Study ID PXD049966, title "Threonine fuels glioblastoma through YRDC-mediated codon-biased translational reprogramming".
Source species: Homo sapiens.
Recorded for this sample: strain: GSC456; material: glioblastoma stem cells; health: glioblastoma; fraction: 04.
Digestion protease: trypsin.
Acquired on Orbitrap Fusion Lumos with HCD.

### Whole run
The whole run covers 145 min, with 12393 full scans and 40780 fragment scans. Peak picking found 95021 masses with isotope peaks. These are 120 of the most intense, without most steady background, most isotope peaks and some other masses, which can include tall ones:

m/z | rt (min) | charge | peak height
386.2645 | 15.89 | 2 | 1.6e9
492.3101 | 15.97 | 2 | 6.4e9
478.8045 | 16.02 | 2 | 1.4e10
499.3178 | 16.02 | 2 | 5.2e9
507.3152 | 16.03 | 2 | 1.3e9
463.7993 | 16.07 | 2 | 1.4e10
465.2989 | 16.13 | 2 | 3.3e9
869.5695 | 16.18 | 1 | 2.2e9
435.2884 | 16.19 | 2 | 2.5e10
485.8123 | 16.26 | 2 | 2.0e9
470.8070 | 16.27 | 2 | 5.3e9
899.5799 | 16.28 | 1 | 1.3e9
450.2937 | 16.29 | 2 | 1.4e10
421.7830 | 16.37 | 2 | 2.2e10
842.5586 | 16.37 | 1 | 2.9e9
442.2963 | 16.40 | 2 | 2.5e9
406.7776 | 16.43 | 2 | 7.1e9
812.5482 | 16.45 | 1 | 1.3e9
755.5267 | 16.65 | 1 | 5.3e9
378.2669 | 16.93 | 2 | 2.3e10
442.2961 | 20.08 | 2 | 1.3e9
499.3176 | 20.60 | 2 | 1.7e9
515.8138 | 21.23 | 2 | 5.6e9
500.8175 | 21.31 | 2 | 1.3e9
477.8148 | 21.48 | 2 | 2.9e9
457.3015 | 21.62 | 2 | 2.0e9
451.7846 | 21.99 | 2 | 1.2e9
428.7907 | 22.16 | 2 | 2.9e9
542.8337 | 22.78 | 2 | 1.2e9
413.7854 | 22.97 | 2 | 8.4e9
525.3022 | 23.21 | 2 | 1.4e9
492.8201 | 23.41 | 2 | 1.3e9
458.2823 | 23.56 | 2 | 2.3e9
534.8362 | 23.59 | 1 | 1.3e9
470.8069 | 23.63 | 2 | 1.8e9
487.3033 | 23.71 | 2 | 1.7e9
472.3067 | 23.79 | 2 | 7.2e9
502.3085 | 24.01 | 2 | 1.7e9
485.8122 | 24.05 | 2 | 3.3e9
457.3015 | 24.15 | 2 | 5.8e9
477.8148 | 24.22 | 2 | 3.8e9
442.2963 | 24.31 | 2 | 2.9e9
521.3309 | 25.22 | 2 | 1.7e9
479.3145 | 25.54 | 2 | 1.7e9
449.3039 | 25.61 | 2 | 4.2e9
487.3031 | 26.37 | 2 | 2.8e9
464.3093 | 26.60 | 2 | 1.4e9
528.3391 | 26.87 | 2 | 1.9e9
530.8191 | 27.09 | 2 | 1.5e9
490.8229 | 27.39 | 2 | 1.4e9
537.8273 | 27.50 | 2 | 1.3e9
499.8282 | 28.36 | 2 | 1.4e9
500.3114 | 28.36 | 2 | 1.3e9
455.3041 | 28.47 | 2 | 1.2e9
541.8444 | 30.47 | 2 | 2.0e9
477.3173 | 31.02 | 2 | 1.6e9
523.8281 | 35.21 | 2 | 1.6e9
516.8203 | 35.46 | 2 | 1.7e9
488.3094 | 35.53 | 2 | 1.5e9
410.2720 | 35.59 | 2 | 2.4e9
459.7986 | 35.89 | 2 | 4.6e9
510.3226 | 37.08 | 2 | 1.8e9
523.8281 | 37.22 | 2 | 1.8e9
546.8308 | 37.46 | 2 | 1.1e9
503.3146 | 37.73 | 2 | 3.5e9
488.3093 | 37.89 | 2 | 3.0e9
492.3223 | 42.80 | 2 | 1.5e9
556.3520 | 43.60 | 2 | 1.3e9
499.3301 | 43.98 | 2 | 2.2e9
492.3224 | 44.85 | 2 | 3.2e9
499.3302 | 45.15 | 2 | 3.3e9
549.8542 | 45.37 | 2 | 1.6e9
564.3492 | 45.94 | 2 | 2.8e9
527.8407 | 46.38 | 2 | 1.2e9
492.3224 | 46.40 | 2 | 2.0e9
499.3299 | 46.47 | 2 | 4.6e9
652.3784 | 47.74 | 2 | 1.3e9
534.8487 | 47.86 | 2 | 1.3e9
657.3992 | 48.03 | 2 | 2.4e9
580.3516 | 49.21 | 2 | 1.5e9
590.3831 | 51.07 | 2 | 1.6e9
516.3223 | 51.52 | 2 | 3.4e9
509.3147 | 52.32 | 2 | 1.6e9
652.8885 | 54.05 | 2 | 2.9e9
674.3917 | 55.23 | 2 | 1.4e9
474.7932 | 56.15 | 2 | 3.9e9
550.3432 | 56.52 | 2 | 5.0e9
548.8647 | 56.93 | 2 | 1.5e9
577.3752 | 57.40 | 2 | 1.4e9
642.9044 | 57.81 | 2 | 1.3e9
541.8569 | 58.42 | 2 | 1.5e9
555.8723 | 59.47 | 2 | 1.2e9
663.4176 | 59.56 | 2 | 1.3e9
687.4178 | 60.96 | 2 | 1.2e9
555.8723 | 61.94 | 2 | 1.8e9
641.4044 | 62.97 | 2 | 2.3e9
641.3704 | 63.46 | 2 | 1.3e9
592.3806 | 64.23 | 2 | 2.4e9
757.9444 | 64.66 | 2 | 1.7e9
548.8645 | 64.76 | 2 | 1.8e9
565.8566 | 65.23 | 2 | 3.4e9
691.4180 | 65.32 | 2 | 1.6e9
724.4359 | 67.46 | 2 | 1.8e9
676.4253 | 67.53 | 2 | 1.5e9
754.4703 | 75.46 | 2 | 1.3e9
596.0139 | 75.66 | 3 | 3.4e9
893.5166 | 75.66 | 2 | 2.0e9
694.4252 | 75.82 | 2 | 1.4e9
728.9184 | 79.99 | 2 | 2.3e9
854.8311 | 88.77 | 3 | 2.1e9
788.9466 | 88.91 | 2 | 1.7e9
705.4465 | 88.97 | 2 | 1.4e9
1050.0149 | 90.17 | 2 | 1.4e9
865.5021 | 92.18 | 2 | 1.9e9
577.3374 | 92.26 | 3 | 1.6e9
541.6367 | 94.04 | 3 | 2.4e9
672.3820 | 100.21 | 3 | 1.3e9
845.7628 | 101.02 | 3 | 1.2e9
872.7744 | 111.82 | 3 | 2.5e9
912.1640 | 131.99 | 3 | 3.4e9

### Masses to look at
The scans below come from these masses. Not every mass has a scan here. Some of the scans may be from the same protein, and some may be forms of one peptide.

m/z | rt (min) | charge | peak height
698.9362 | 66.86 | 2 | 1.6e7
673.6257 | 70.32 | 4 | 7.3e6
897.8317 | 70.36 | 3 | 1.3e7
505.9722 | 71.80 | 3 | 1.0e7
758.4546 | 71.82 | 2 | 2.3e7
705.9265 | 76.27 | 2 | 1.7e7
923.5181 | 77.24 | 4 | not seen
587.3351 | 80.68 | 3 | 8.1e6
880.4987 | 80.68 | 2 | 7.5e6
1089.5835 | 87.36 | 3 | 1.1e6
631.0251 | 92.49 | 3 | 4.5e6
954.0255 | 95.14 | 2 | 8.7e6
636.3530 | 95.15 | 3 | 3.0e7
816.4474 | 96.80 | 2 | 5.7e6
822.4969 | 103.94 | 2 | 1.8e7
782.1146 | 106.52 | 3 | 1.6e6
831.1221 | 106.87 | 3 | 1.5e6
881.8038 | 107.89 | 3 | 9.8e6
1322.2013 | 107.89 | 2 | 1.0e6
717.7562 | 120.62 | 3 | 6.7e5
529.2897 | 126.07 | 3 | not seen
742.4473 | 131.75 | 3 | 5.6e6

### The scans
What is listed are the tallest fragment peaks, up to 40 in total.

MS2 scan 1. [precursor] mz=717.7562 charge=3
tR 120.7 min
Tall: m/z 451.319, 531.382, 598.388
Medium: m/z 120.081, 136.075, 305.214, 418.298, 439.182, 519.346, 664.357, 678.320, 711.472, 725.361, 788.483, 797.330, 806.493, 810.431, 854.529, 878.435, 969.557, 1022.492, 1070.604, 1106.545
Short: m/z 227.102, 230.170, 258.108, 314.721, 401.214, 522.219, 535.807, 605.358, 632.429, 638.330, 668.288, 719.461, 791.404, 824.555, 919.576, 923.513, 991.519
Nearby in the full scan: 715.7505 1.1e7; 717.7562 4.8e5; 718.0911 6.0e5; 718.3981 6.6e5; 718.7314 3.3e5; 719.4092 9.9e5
Top hit: (tmtpro)-LLPPEDTQELIFK(tmtpro) [0.99]
Protein: Nucleolar pre-ribosomal-associated protein 1 (URB1, O60287)
Fragment annotation: F immonium (120.081) | int(PE) (227.102) | int(QE) (258.108) | intact tag (305.214) | b1 (418.298) | int(PPED) (439.182) | y1 (451.319) | b2 (531.382) | y2 (598.388) | int(PPEDTQ) (668.288) | y3 (711.472) | y4 (824.555) | b5 (854.529) | b6 (969.557) | b7 (1070.604)

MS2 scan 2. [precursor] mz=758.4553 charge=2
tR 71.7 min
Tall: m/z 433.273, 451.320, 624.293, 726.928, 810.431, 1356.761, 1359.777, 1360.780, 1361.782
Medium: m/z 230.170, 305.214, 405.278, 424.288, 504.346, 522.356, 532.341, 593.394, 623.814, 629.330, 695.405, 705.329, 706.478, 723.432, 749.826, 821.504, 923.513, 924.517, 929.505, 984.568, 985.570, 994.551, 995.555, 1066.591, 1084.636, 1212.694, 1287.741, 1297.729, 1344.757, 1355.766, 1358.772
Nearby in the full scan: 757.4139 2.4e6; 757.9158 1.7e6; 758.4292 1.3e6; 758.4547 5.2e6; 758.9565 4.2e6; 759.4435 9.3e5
Top hit: (tmtpro)-QVYDIAAK(tmtpro) [0.99]
Protein: Alkyldihydroxyacetonephosphate synthase, peroxisomal (AGPS, O00116)
Fragment annotation: intact tag (305.214) | a1 (405.278) | b1 (433.273) | y1 (451.320) | a2 (504.346) | y2 (522.356) | b2 (532.341) | y3 (593.394) | b3 (695.405) | y4 (706.478) | b4 (810.431) | y5 (821.504) | b5 (923.513) | y6 (984.568) | b6 (994.551)

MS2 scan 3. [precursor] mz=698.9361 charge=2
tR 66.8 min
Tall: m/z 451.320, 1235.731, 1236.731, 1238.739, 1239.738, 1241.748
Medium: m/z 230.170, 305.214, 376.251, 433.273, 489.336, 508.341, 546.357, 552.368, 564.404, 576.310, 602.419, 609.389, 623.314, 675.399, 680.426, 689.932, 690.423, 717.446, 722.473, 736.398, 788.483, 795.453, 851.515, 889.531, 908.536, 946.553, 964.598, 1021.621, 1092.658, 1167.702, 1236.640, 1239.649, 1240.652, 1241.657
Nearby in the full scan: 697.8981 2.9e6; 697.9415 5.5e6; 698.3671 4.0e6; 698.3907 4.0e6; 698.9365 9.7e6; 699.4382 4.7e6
Top hit: (tmtpro)-QIELTGK(tmtpro) [0.95]; else (tmtpro)-QLEITGK(tmtpro) [0.05]
The I/L forms fit the peaks equally well.
Protein: Alkyldihydroxyacetonephosphate synthase, peroxisomal (AGPS, O00116) (or a close relative)
Fragment annotation for the first candidate: intact tag (305.214) | b1 (433.273) | y1 (451.320) | y2 (508.341) | b2 (546.357) | y3 (609.389) | b3 (675.399) | prec-H2O++ (689.932) | prec-NH3++ (690.423) | y4 (722.473) | b4 (788.483) | y5 (851.515) | b5 (889.531) | b6 (946.553) | y6 (964.598)

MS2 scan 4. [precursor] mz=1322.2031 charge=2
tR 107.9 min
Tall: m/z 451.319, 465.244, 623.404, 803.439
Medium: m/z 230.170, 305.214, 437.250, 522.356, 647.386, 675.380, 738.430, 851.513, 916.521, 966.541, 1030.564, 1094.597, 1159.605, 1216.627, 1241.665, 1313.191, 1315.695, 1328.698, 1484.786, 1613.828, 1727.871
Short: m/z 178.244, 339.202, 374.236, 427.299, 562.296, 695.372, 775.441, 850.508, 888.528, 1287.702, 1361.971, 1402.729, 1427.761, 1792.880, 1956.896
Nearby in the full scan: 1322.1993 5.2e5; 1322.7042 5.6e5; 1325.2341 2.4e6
Top hit: (tmtpro)-C(cam)PIQLNEGVSFQDLDTAK(tmtpro) [0.99]
Protein: RAB7A-interacting MON1-CCZ1 complex subunit 1 (RIMOC1, A6NDU8)
Fragment annotation: intact tag (305.214) | int(PIQ) (339.202) | a1 (437.250) | y1 (451.319) | b1 (465.244) | y2 (522.356) | b2 (562.296) | y3 (623.404) | a3 (647.386) | b3 (675.380) | int(PIQLNE) (695.372) | y4 (738.430) | a4 (775.441) | b4 (803.439) | y5 (851.513) | a5 (888.528) | b5 (916.521) | y6 (966.541) | b6 (1030.564) | y7 (1094.597) | b7 (1159.605) | b8 (1216.627) | y8 (1241.665) | a9 (1287.702) | prec-H2O++ (1313.191) | b9 (1315.695) | y9 (1328.698) | b10 (1402.729) | y10 (1427.761) | y11 (1484.786) | y12 (1613.828) | y13 (1727.871) | b13 (1792.880)

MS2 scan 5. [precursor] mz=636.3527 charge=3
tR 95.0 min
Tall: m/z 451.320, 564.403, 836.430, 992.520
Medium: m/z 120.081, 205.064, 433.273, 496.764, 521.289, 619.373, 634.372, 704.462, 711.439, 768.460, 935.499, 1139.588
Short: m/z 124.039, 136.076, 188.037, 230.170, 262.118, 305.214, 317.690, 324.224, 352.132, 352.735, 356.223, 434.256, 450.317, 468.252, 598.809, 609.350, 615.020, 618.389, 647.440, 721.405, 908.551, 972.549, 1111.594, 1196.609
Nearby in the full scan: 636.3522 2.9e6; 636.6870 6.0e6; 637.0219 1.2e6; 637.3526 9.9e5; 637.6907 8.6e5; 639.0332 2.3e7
Top hit: (tmtpro)-ESISDVGFGM(ox)LK(tmtpro) [0.99]
Protein: Alkyldihydroxyacetonephosphate synthase, peroxisomal (AGPS, O00116)
Fragment annotation: F immonium (120.081) | int(GM(ox)) (205.064) | int(GFG) (262.118) | intact tag (305.214) | y3-CH4SO++ (324.224) | int(FGM(ox)) (352.132) | y3++ (356.223) | b1 (434.256) | y1 (451.320) | b2 (521.289) | y2 (564.403) | prec-CH4SO+++ (615.020) | b3 (634.372) | y3-CH4SO (647.440) | y4-CH4SO (704.462) | y3 (711.439) | b4 (721.405) | y4 (768.460) | b5 (836.430) | y6-CH4SO (908.551) | b6 (935.499) | y6 (972.549) | b7 (992.520) | a8 (1111.594) | b8 (1139.588) | b9 (1196.609)

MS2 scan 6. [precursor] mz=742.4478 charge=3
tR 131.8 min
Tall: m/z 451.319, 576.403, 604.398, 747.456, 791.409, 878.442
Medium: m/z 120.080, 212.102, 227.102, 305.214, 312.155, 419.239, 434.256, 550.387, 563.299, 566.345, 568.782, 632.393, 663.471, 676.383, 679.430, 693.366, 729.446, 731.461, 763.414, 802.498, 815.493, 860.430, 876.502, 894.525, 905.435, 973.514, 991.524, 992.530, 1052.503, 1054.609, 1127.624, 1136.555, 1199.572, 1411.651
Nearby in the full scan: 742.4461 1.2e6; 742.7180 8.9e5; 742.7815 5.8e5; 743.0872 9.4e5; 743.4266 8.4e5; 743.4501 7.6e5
Top hit: (tmtpro)-ELISFLSEPEILVK(tmtpro) [0.99]
Protein: RAB7A-interacting MON1-CCZ1 complex subunit 1 (RIMOC1, A6NDU8)
Fragment annotation: F immonium (120.080) | intact tag (305.214) | b1 (434.256) | y1 (451.319) | y2 (550.387) | y7++ (566.345) | y3 (663.471) | b4-H2O (729.446) | b4 (747.456) | b5 (894.525)

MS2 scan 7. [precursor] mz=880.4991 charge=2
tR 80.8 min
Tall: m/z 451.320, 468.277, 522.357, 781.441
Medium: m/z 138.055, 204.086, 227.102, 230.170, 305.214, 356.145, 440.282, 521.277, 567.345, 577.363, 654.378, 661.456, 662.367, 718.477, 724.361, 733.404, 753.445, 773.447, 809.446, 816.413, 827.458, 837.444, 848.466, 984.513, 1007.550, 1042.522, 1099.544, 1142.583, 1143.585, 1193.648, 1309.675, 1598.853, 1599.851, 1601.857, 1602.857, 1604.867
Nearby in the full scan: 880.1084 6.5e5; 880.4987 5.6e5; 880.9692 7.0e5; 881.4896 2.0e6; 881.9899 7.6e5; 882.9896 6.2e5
Top hit: (tmtpro)-YVSVC(cam)EGPLK(tmtpro) [0.99]
Protein: RAB7A-interacting MON1-CCZ1 complex subunit 1 (RIMOC1, A6NDU8)
Fragment annotation: intact tag (305.214) | a1 (440.282) | y1 (451.320) | b1 (468.277) | b2 (567.345) | b3 (654.378) | y3 (661.456) | y4 (718.477) | b4 (753.445) | y6 (1007.550) | b6 (1042.522) | b7 (1099.544) | y8 (1193.648) | b9 (1309.675)

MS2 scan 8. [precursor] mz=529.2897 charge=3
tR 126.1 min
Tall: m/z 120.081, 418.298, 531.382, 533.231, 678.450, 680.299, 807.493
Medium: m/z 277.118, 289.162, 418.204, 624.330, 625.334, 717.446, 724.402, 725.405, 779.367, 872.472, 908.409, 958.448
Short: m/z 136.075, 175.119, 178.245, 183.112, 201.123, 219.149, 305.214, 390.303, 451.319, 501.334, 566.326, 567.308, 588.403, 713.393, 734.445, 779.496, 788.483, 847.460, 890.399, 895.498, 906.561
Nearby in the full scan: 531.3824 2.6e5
Top hit: (tmtpro)-LLFEVFDENR [0.99]
Protein: Isoform 4 of E3 ubiquitin-protein ligase NEDD4 (NEDD4, P46934-4) (or a close relative)
Fragment annotation: F immonium (120.081) | y1 (175.119) | int(FE) (277.118) | y2 (289.162) | intact tag (305.214) | a1 (390.303) | y3 (418.204) | b1 (418.298) | b2 (531.382) | y4 (533.231) | b3 (678.450) | y5 (680.299) | y6 (779.367) | a4 (779.496) | b4 (807.493) | y7-H2O (890.399) | b5 (906.561) | y7 (908.409)

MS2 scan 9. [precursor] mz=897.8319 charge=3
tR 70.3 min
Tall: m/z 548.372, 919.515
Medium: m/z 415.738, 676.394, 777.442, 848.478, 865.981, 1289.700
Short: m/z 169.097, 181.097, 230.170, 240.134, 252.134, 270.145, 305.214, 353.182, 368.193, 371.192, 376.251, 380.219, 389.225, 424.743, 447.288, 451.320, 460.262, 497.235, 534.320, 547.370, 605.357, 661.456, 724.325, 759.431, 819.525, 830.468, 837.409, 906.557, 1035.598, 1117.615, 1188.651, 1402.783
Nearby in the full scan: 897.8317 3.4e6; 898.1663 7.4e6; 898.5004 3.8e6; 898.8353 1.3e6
Top hit: (tmtpro)-AASAATAAPTATPAAQESGTIPK(tmtpro) [0.99]
Protein: Alkyldihydroxyacetonephosphate synthase, peroxisomal (AGPS, O00116)
Fragment annotation: int(AP) (169.097) | int(AAP) (240.134) | int(APT-H2O) (252.134) | int(APT) (270.145) | intact tag (305.214) | int(PAAQ) (368.193) | int(PTAT) (371.192) | b1 (376.251) | b2 (447.288) | y1 (451.320) | int(PAAQE) (497.235) | b3 (534.320) | y2 (548.372) | b4 (605.357) | y3 (661.456) | b5 (676.394) | b6-H2O (759.431) | b6 (777.442) | y5 (819.525) | b7-H2O (830.468) | b7 (848.478) | y6 (906.557) | b8 (919.515) | y7 (1035.598) | b10 (1117.615) | b11 (1188.651) | b12 (1289.700) | y11 (1402.783)

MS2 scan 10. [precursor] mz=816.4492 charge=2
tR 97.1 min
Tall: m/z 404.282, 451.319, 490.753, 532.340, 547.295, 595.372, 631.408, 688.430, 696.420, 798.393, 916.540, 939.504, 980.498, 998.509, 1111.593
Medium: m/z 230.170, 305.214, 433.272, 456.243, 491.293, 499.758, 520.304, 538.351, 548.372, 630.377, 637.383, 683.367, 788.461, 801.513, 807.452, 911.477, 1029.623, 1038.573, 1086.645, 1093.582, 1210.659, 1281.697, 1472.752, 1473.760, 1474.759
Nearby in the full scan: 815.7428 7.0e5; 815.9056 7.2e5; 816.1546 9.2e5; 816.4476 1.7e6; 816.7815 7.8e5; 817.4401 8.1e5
Top hit: no peptide assigned

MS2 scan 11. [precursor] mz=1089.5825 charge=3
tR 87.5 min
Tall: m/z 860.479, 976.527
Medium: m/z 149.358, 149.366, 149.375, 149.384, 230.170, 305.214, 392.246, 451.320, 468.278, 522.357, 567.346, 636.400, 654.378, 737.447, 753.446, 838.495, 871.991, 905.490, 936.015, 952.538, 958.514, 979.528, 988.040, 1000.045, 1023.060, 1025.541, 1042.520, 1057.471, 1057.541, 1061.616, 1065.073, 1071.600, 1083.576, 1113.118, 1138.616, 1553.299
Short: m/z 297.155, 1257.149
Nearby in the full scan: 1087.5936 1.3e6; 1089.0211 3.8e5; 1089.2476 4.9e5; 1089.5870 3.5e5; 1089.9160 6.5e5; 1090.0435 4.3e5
Top hit: (tmtpro)-YVSVC(cam)EGPLK(tmtpro)EQEWNTTNAK(tmtpro) as its M+1 isotope [0.99]
Protein: RAB7A-interacting MON1-CCZ1 complex subunit 1 (RIMOC1, A6NDU8)
Fragment annotation: intact tag (305.214) | y1 (451.320) | b1 (468.278) | y2 (522.357) | b2 (567.346) | y3 (636.400) | b3 (654.378) | y4 (737.447) | b4 (753.446) | y5 (838.495) | b11++ (936.015) | y6 (952.538) | b12++ (1000.045) | b6 (1042.520) | prec-NH3+++ (1083.576) | y7 (1138.616) | y16++ (1257.149)

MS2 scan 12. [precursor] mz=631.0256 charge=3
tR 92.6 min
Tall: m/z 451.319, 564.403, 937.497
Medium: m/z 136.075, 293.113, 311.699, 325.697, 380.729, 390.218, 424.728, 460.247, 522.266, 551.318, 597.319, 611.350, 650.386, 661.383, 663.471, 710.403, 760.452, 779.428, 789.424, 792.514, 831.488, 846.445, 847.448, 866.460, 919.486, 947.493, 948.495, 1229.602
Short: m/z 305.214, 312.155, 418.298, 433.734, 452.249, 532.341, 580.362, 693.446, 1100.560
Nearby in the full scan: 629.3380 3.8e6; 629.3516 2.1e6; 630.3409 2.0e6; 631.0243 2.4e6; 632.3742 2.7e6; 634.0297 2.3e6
Top hit: (tmtpro)-LENVAITGPAVPYSR [0.98]
Protein: Isoform 4 of E3 ubiquitin-protein ligase NEDD4 (NEDD4, P46934-4) (or a close relative)
Fragment annotation: Y immonium (136.075) | intact tag (305.214) | b1 (418.298) | y4 (522.266) | b3 (661.383) | b4 (760.452) | y7 (789.424) | b5 (831.488) | y8 (846.445) | y8 13C (847.448) | y9 (947.493)
Likely co-fragmented peptide: (tmtpro)-M(ox)VVESAYEVIK(tmtpro), 3+, precursor 631.36. Ions: y1 (451.319) | b2 (551.318) | y2 (564.403) | b3 (650.386) | y3 (663.471) | b4 (779.428) | y4 (792.514) | b5 (866.460) | b6 (937.497) | b7 (1100.560) | b8 (1229.602)

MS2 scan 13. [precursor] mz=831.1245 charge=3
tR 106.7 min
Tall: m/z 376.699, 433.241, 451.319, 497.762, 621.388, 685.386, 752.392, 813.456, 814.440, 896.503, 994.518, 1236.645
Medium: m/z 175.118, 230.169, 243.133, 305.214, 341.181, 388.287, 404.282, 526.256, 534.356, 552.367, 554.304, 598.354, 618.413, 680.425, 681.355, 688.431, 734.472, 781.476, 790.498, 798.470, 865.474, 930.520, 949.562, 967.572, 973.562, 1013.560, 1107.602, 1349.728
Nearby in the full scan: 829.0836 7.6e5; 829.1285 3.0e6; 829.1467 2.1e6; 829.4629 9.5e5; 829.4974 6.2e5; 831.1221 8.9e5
Top hit: (tmtpro)-VTLYDPM(ox)N(deam)GVLTSVQTK(tmtpro) [0.90]
Protein: Isoform 4 of E3 ubiquitin-protein ligase NEDD4 (NEDD4, P46934-4)
Fragment annotation: intact tag (305.214) | b1 (404.282) | y1 (451.319) | y2-H2O (534.356) | y2 (552.367) | b3 (618.413) | y3 (680.425) | b4 (781.476) | b5 (896.503) | y6-H2O (949.562) | y6 (967.572)

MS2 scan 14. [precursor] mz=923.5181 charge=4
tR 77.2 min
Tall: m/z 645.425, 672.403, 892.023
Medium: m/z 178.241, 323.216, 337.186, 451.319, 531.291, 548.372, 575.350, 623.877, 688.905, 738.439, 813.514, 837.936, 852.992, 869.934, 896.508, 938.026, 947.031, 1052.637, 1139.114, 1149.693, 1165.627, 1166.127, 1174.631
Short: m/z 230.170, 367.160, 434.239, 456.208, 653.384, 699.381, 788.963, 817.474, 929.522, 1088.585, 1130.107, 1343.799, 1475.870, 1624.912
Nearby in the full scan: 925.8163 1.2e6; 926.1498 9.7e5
Top hit: (tmtpro)-EEGK(tmtpro)GPVAVTGASTPEGTAPPPPAAPAPPK(tmtpro) [0.99]
Protein: Nonsense-mediated mRNA decay factor SMG9 (SMG9, Q9H0W8)
Fragment annotation: y3++ (323.216) | int(PPAA) (337.186) | int(PPPAA) (434.239) | y1 (451.319) | int(PEGTA) (456.208) | int(PPPPAA) (531.291) | y2 (548.372) | y9++ (575.350) | y10++ (623.877) | y3 (645.425) | b7++ (653.384) | y11++ (672.403) | b8++ (688.905) | b9++ (738.439) | b10++ (788.963) | y5 (813.514) | b11++ (817.474) | b12++ (852.992) | b13++ (896.508) | b14-H2O++ (938.026) | b14++ (947.031) | b17++ (1088.585) | b18-H2O++ (1130.107) | b18++ (1139.114) | y9 (1149.693) | b19-H2O++ (1165.627) | b19-NH3++ (1166.127) | b19++ (1174.631) | y11 (1343.799) | b9 (1475.870)

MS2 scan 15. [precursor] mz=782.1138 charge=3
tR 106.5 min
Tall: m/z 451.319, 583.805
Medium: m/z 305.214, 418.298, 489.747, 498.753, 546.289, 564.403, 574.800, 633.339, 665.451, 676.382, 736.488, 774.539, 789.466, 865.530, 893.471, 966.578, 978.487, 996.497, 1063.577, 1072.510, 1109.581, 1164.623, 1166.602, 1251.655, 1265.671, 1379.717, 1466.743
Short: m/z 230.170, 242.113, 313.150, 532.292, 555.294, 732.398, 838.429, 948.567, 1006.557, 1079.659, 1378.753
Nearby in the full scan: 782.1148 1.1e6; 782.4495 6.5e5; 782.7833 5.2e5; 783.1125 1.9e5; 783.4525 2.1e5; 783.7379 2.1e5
Top hit: (tmtpro)-IM(ox)GSEGTLGVITEATIK(tmtpro) [0.99]
Protein: Alkyldihydroxyacetonephosphate synthase, peroxisomal (AGPS, O00116)
Fragment annotation: intact tag (305.214) | b1 (418.298) | y1 (451.319) | y2 (564.403) | y3 (665.451) | y4 (736.488) | b5 (838.429) | y5 (865.530) | y6-H2O (948.567) | y6 (966.578) | b7-H2O (978.487) | b7 (996.497) | y7 (1079.659) | b8 (1109.581) | b9 (1166.602) | b10 (1265.671) | b11 (1378.753)

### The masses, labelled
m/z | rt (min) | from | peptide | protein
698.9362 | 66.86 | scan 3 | (tmtpro)-QIELTGK(tmtpro) | AGPS (or a close relative)
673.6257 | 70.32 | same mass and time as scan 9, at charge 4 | (tmtpro)-AASAATAAPTATPAAQESGTIPK(tmtpro) | AGPS
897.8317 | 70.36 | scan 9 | (tmtpro)-AASAATAAPTATPAAQESGTIPK(tmtpro) | AGPS
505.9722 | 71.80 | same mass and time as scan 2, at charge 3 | (tmtpro)-QVYDIAAK(tmtpro) | AGPS
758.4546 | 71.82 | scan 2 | (tmtpro)-QVYDIAAK(tmtpro) | AGPS
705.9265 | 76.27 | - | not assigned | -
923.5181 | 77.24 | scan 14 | (tmtpro)-EEGK(tmtpro)GPVAVTGASTPEGTAPPPPAAPAPPK(tmtpro) | SMG9
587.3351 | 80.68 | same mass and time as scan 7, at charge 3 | (tmtpro)-YVSVC(cam)EGPLK(tmtpro) | RIMOC1
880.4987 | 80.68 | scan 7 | (tmtpro)-YVSVC(cam)EGPLK(tmtpro) | RIMOC1
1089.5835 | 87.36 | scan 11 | (tmtpro)-YVSVC(cam)EGPLK(tmtpro)EQEWNTTNAK(tmtpro) as its M+1 isotope | RIMOC1
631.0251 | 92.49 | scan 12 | (tmtpro)-LENVAITGPAVPYSR | NEDD4 (or a close relative)
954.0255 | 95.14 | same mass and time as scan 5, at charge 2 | (tmtpro)-ESISDVGFGM(ox)LK(tmtpro) | AGPS
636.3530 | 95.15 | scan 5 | (tmtpro)-ESISDVGFGM(ox)LK(tmtpro) | AGPS
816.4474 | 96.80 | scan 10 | not assigned | -
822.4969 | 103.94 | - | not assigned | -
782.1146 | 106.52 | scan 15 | (tmtpro)-IM(ox)GSEGTLGVITEATIK(tmtpro) | AGPS
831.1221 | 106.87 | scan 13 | (tmtpro)-VTLYDPM(ox)N(deam)GVLTSVQTK(tmtpro) | NEDD4
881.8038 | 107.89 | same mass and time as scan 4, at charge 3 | (tmtpro)-C(cam)PIQLNEGVSFQDLDTAK(tmtpro) | RIMOC1
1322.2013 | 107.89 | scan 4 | (tmtpro)-C(cam)PIQLNEGVSFQDLDTAK(tmtpro) | RIMOC1
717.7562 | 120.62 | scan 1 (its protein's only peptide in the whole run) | (tmtpro)-LLPPEDTQELIFK(tmtpro) | URB1 (rests on one peptide)
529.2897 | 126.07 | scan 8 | (tmtpro)-LLFEVFDENR | NEDD4 (or a close relative)
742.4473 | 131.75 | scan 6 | (tmtpro)-ELISFLSEPEILVK(tmtpro) | RIMOC1

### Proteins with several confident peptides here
- Scans 2, 3, 5, 9 and 15: 5 peptides of Alkyldihydroxyacetonephosphate synthase, peroxisomal (AGPS, O00116). These scans cover residues 63-85, 110-116, 364-380, 483-490 and 629-640 of its 658 residues. 1 of the peptides could also come from a close relative.
- Scans 4, 6, 7 and 11: 4 peptides of RAB7A-interacting MON1-CCZ1 complex subunit 1 (RIMOC1, A6NDU8). These scans cover residues 98-111, 179-196 and 264-283 of its 294 residues.
- Scans 8, 12 and 13: 3 peptides of Isoform 4 of E3 ubiquitin-protein ligase NEDD4 (NEDD4, P46934-4). These scans cover residues 46-62, 87-96 and 506-520 of its 900 residues. 2 of the peptides could also come from a close relative.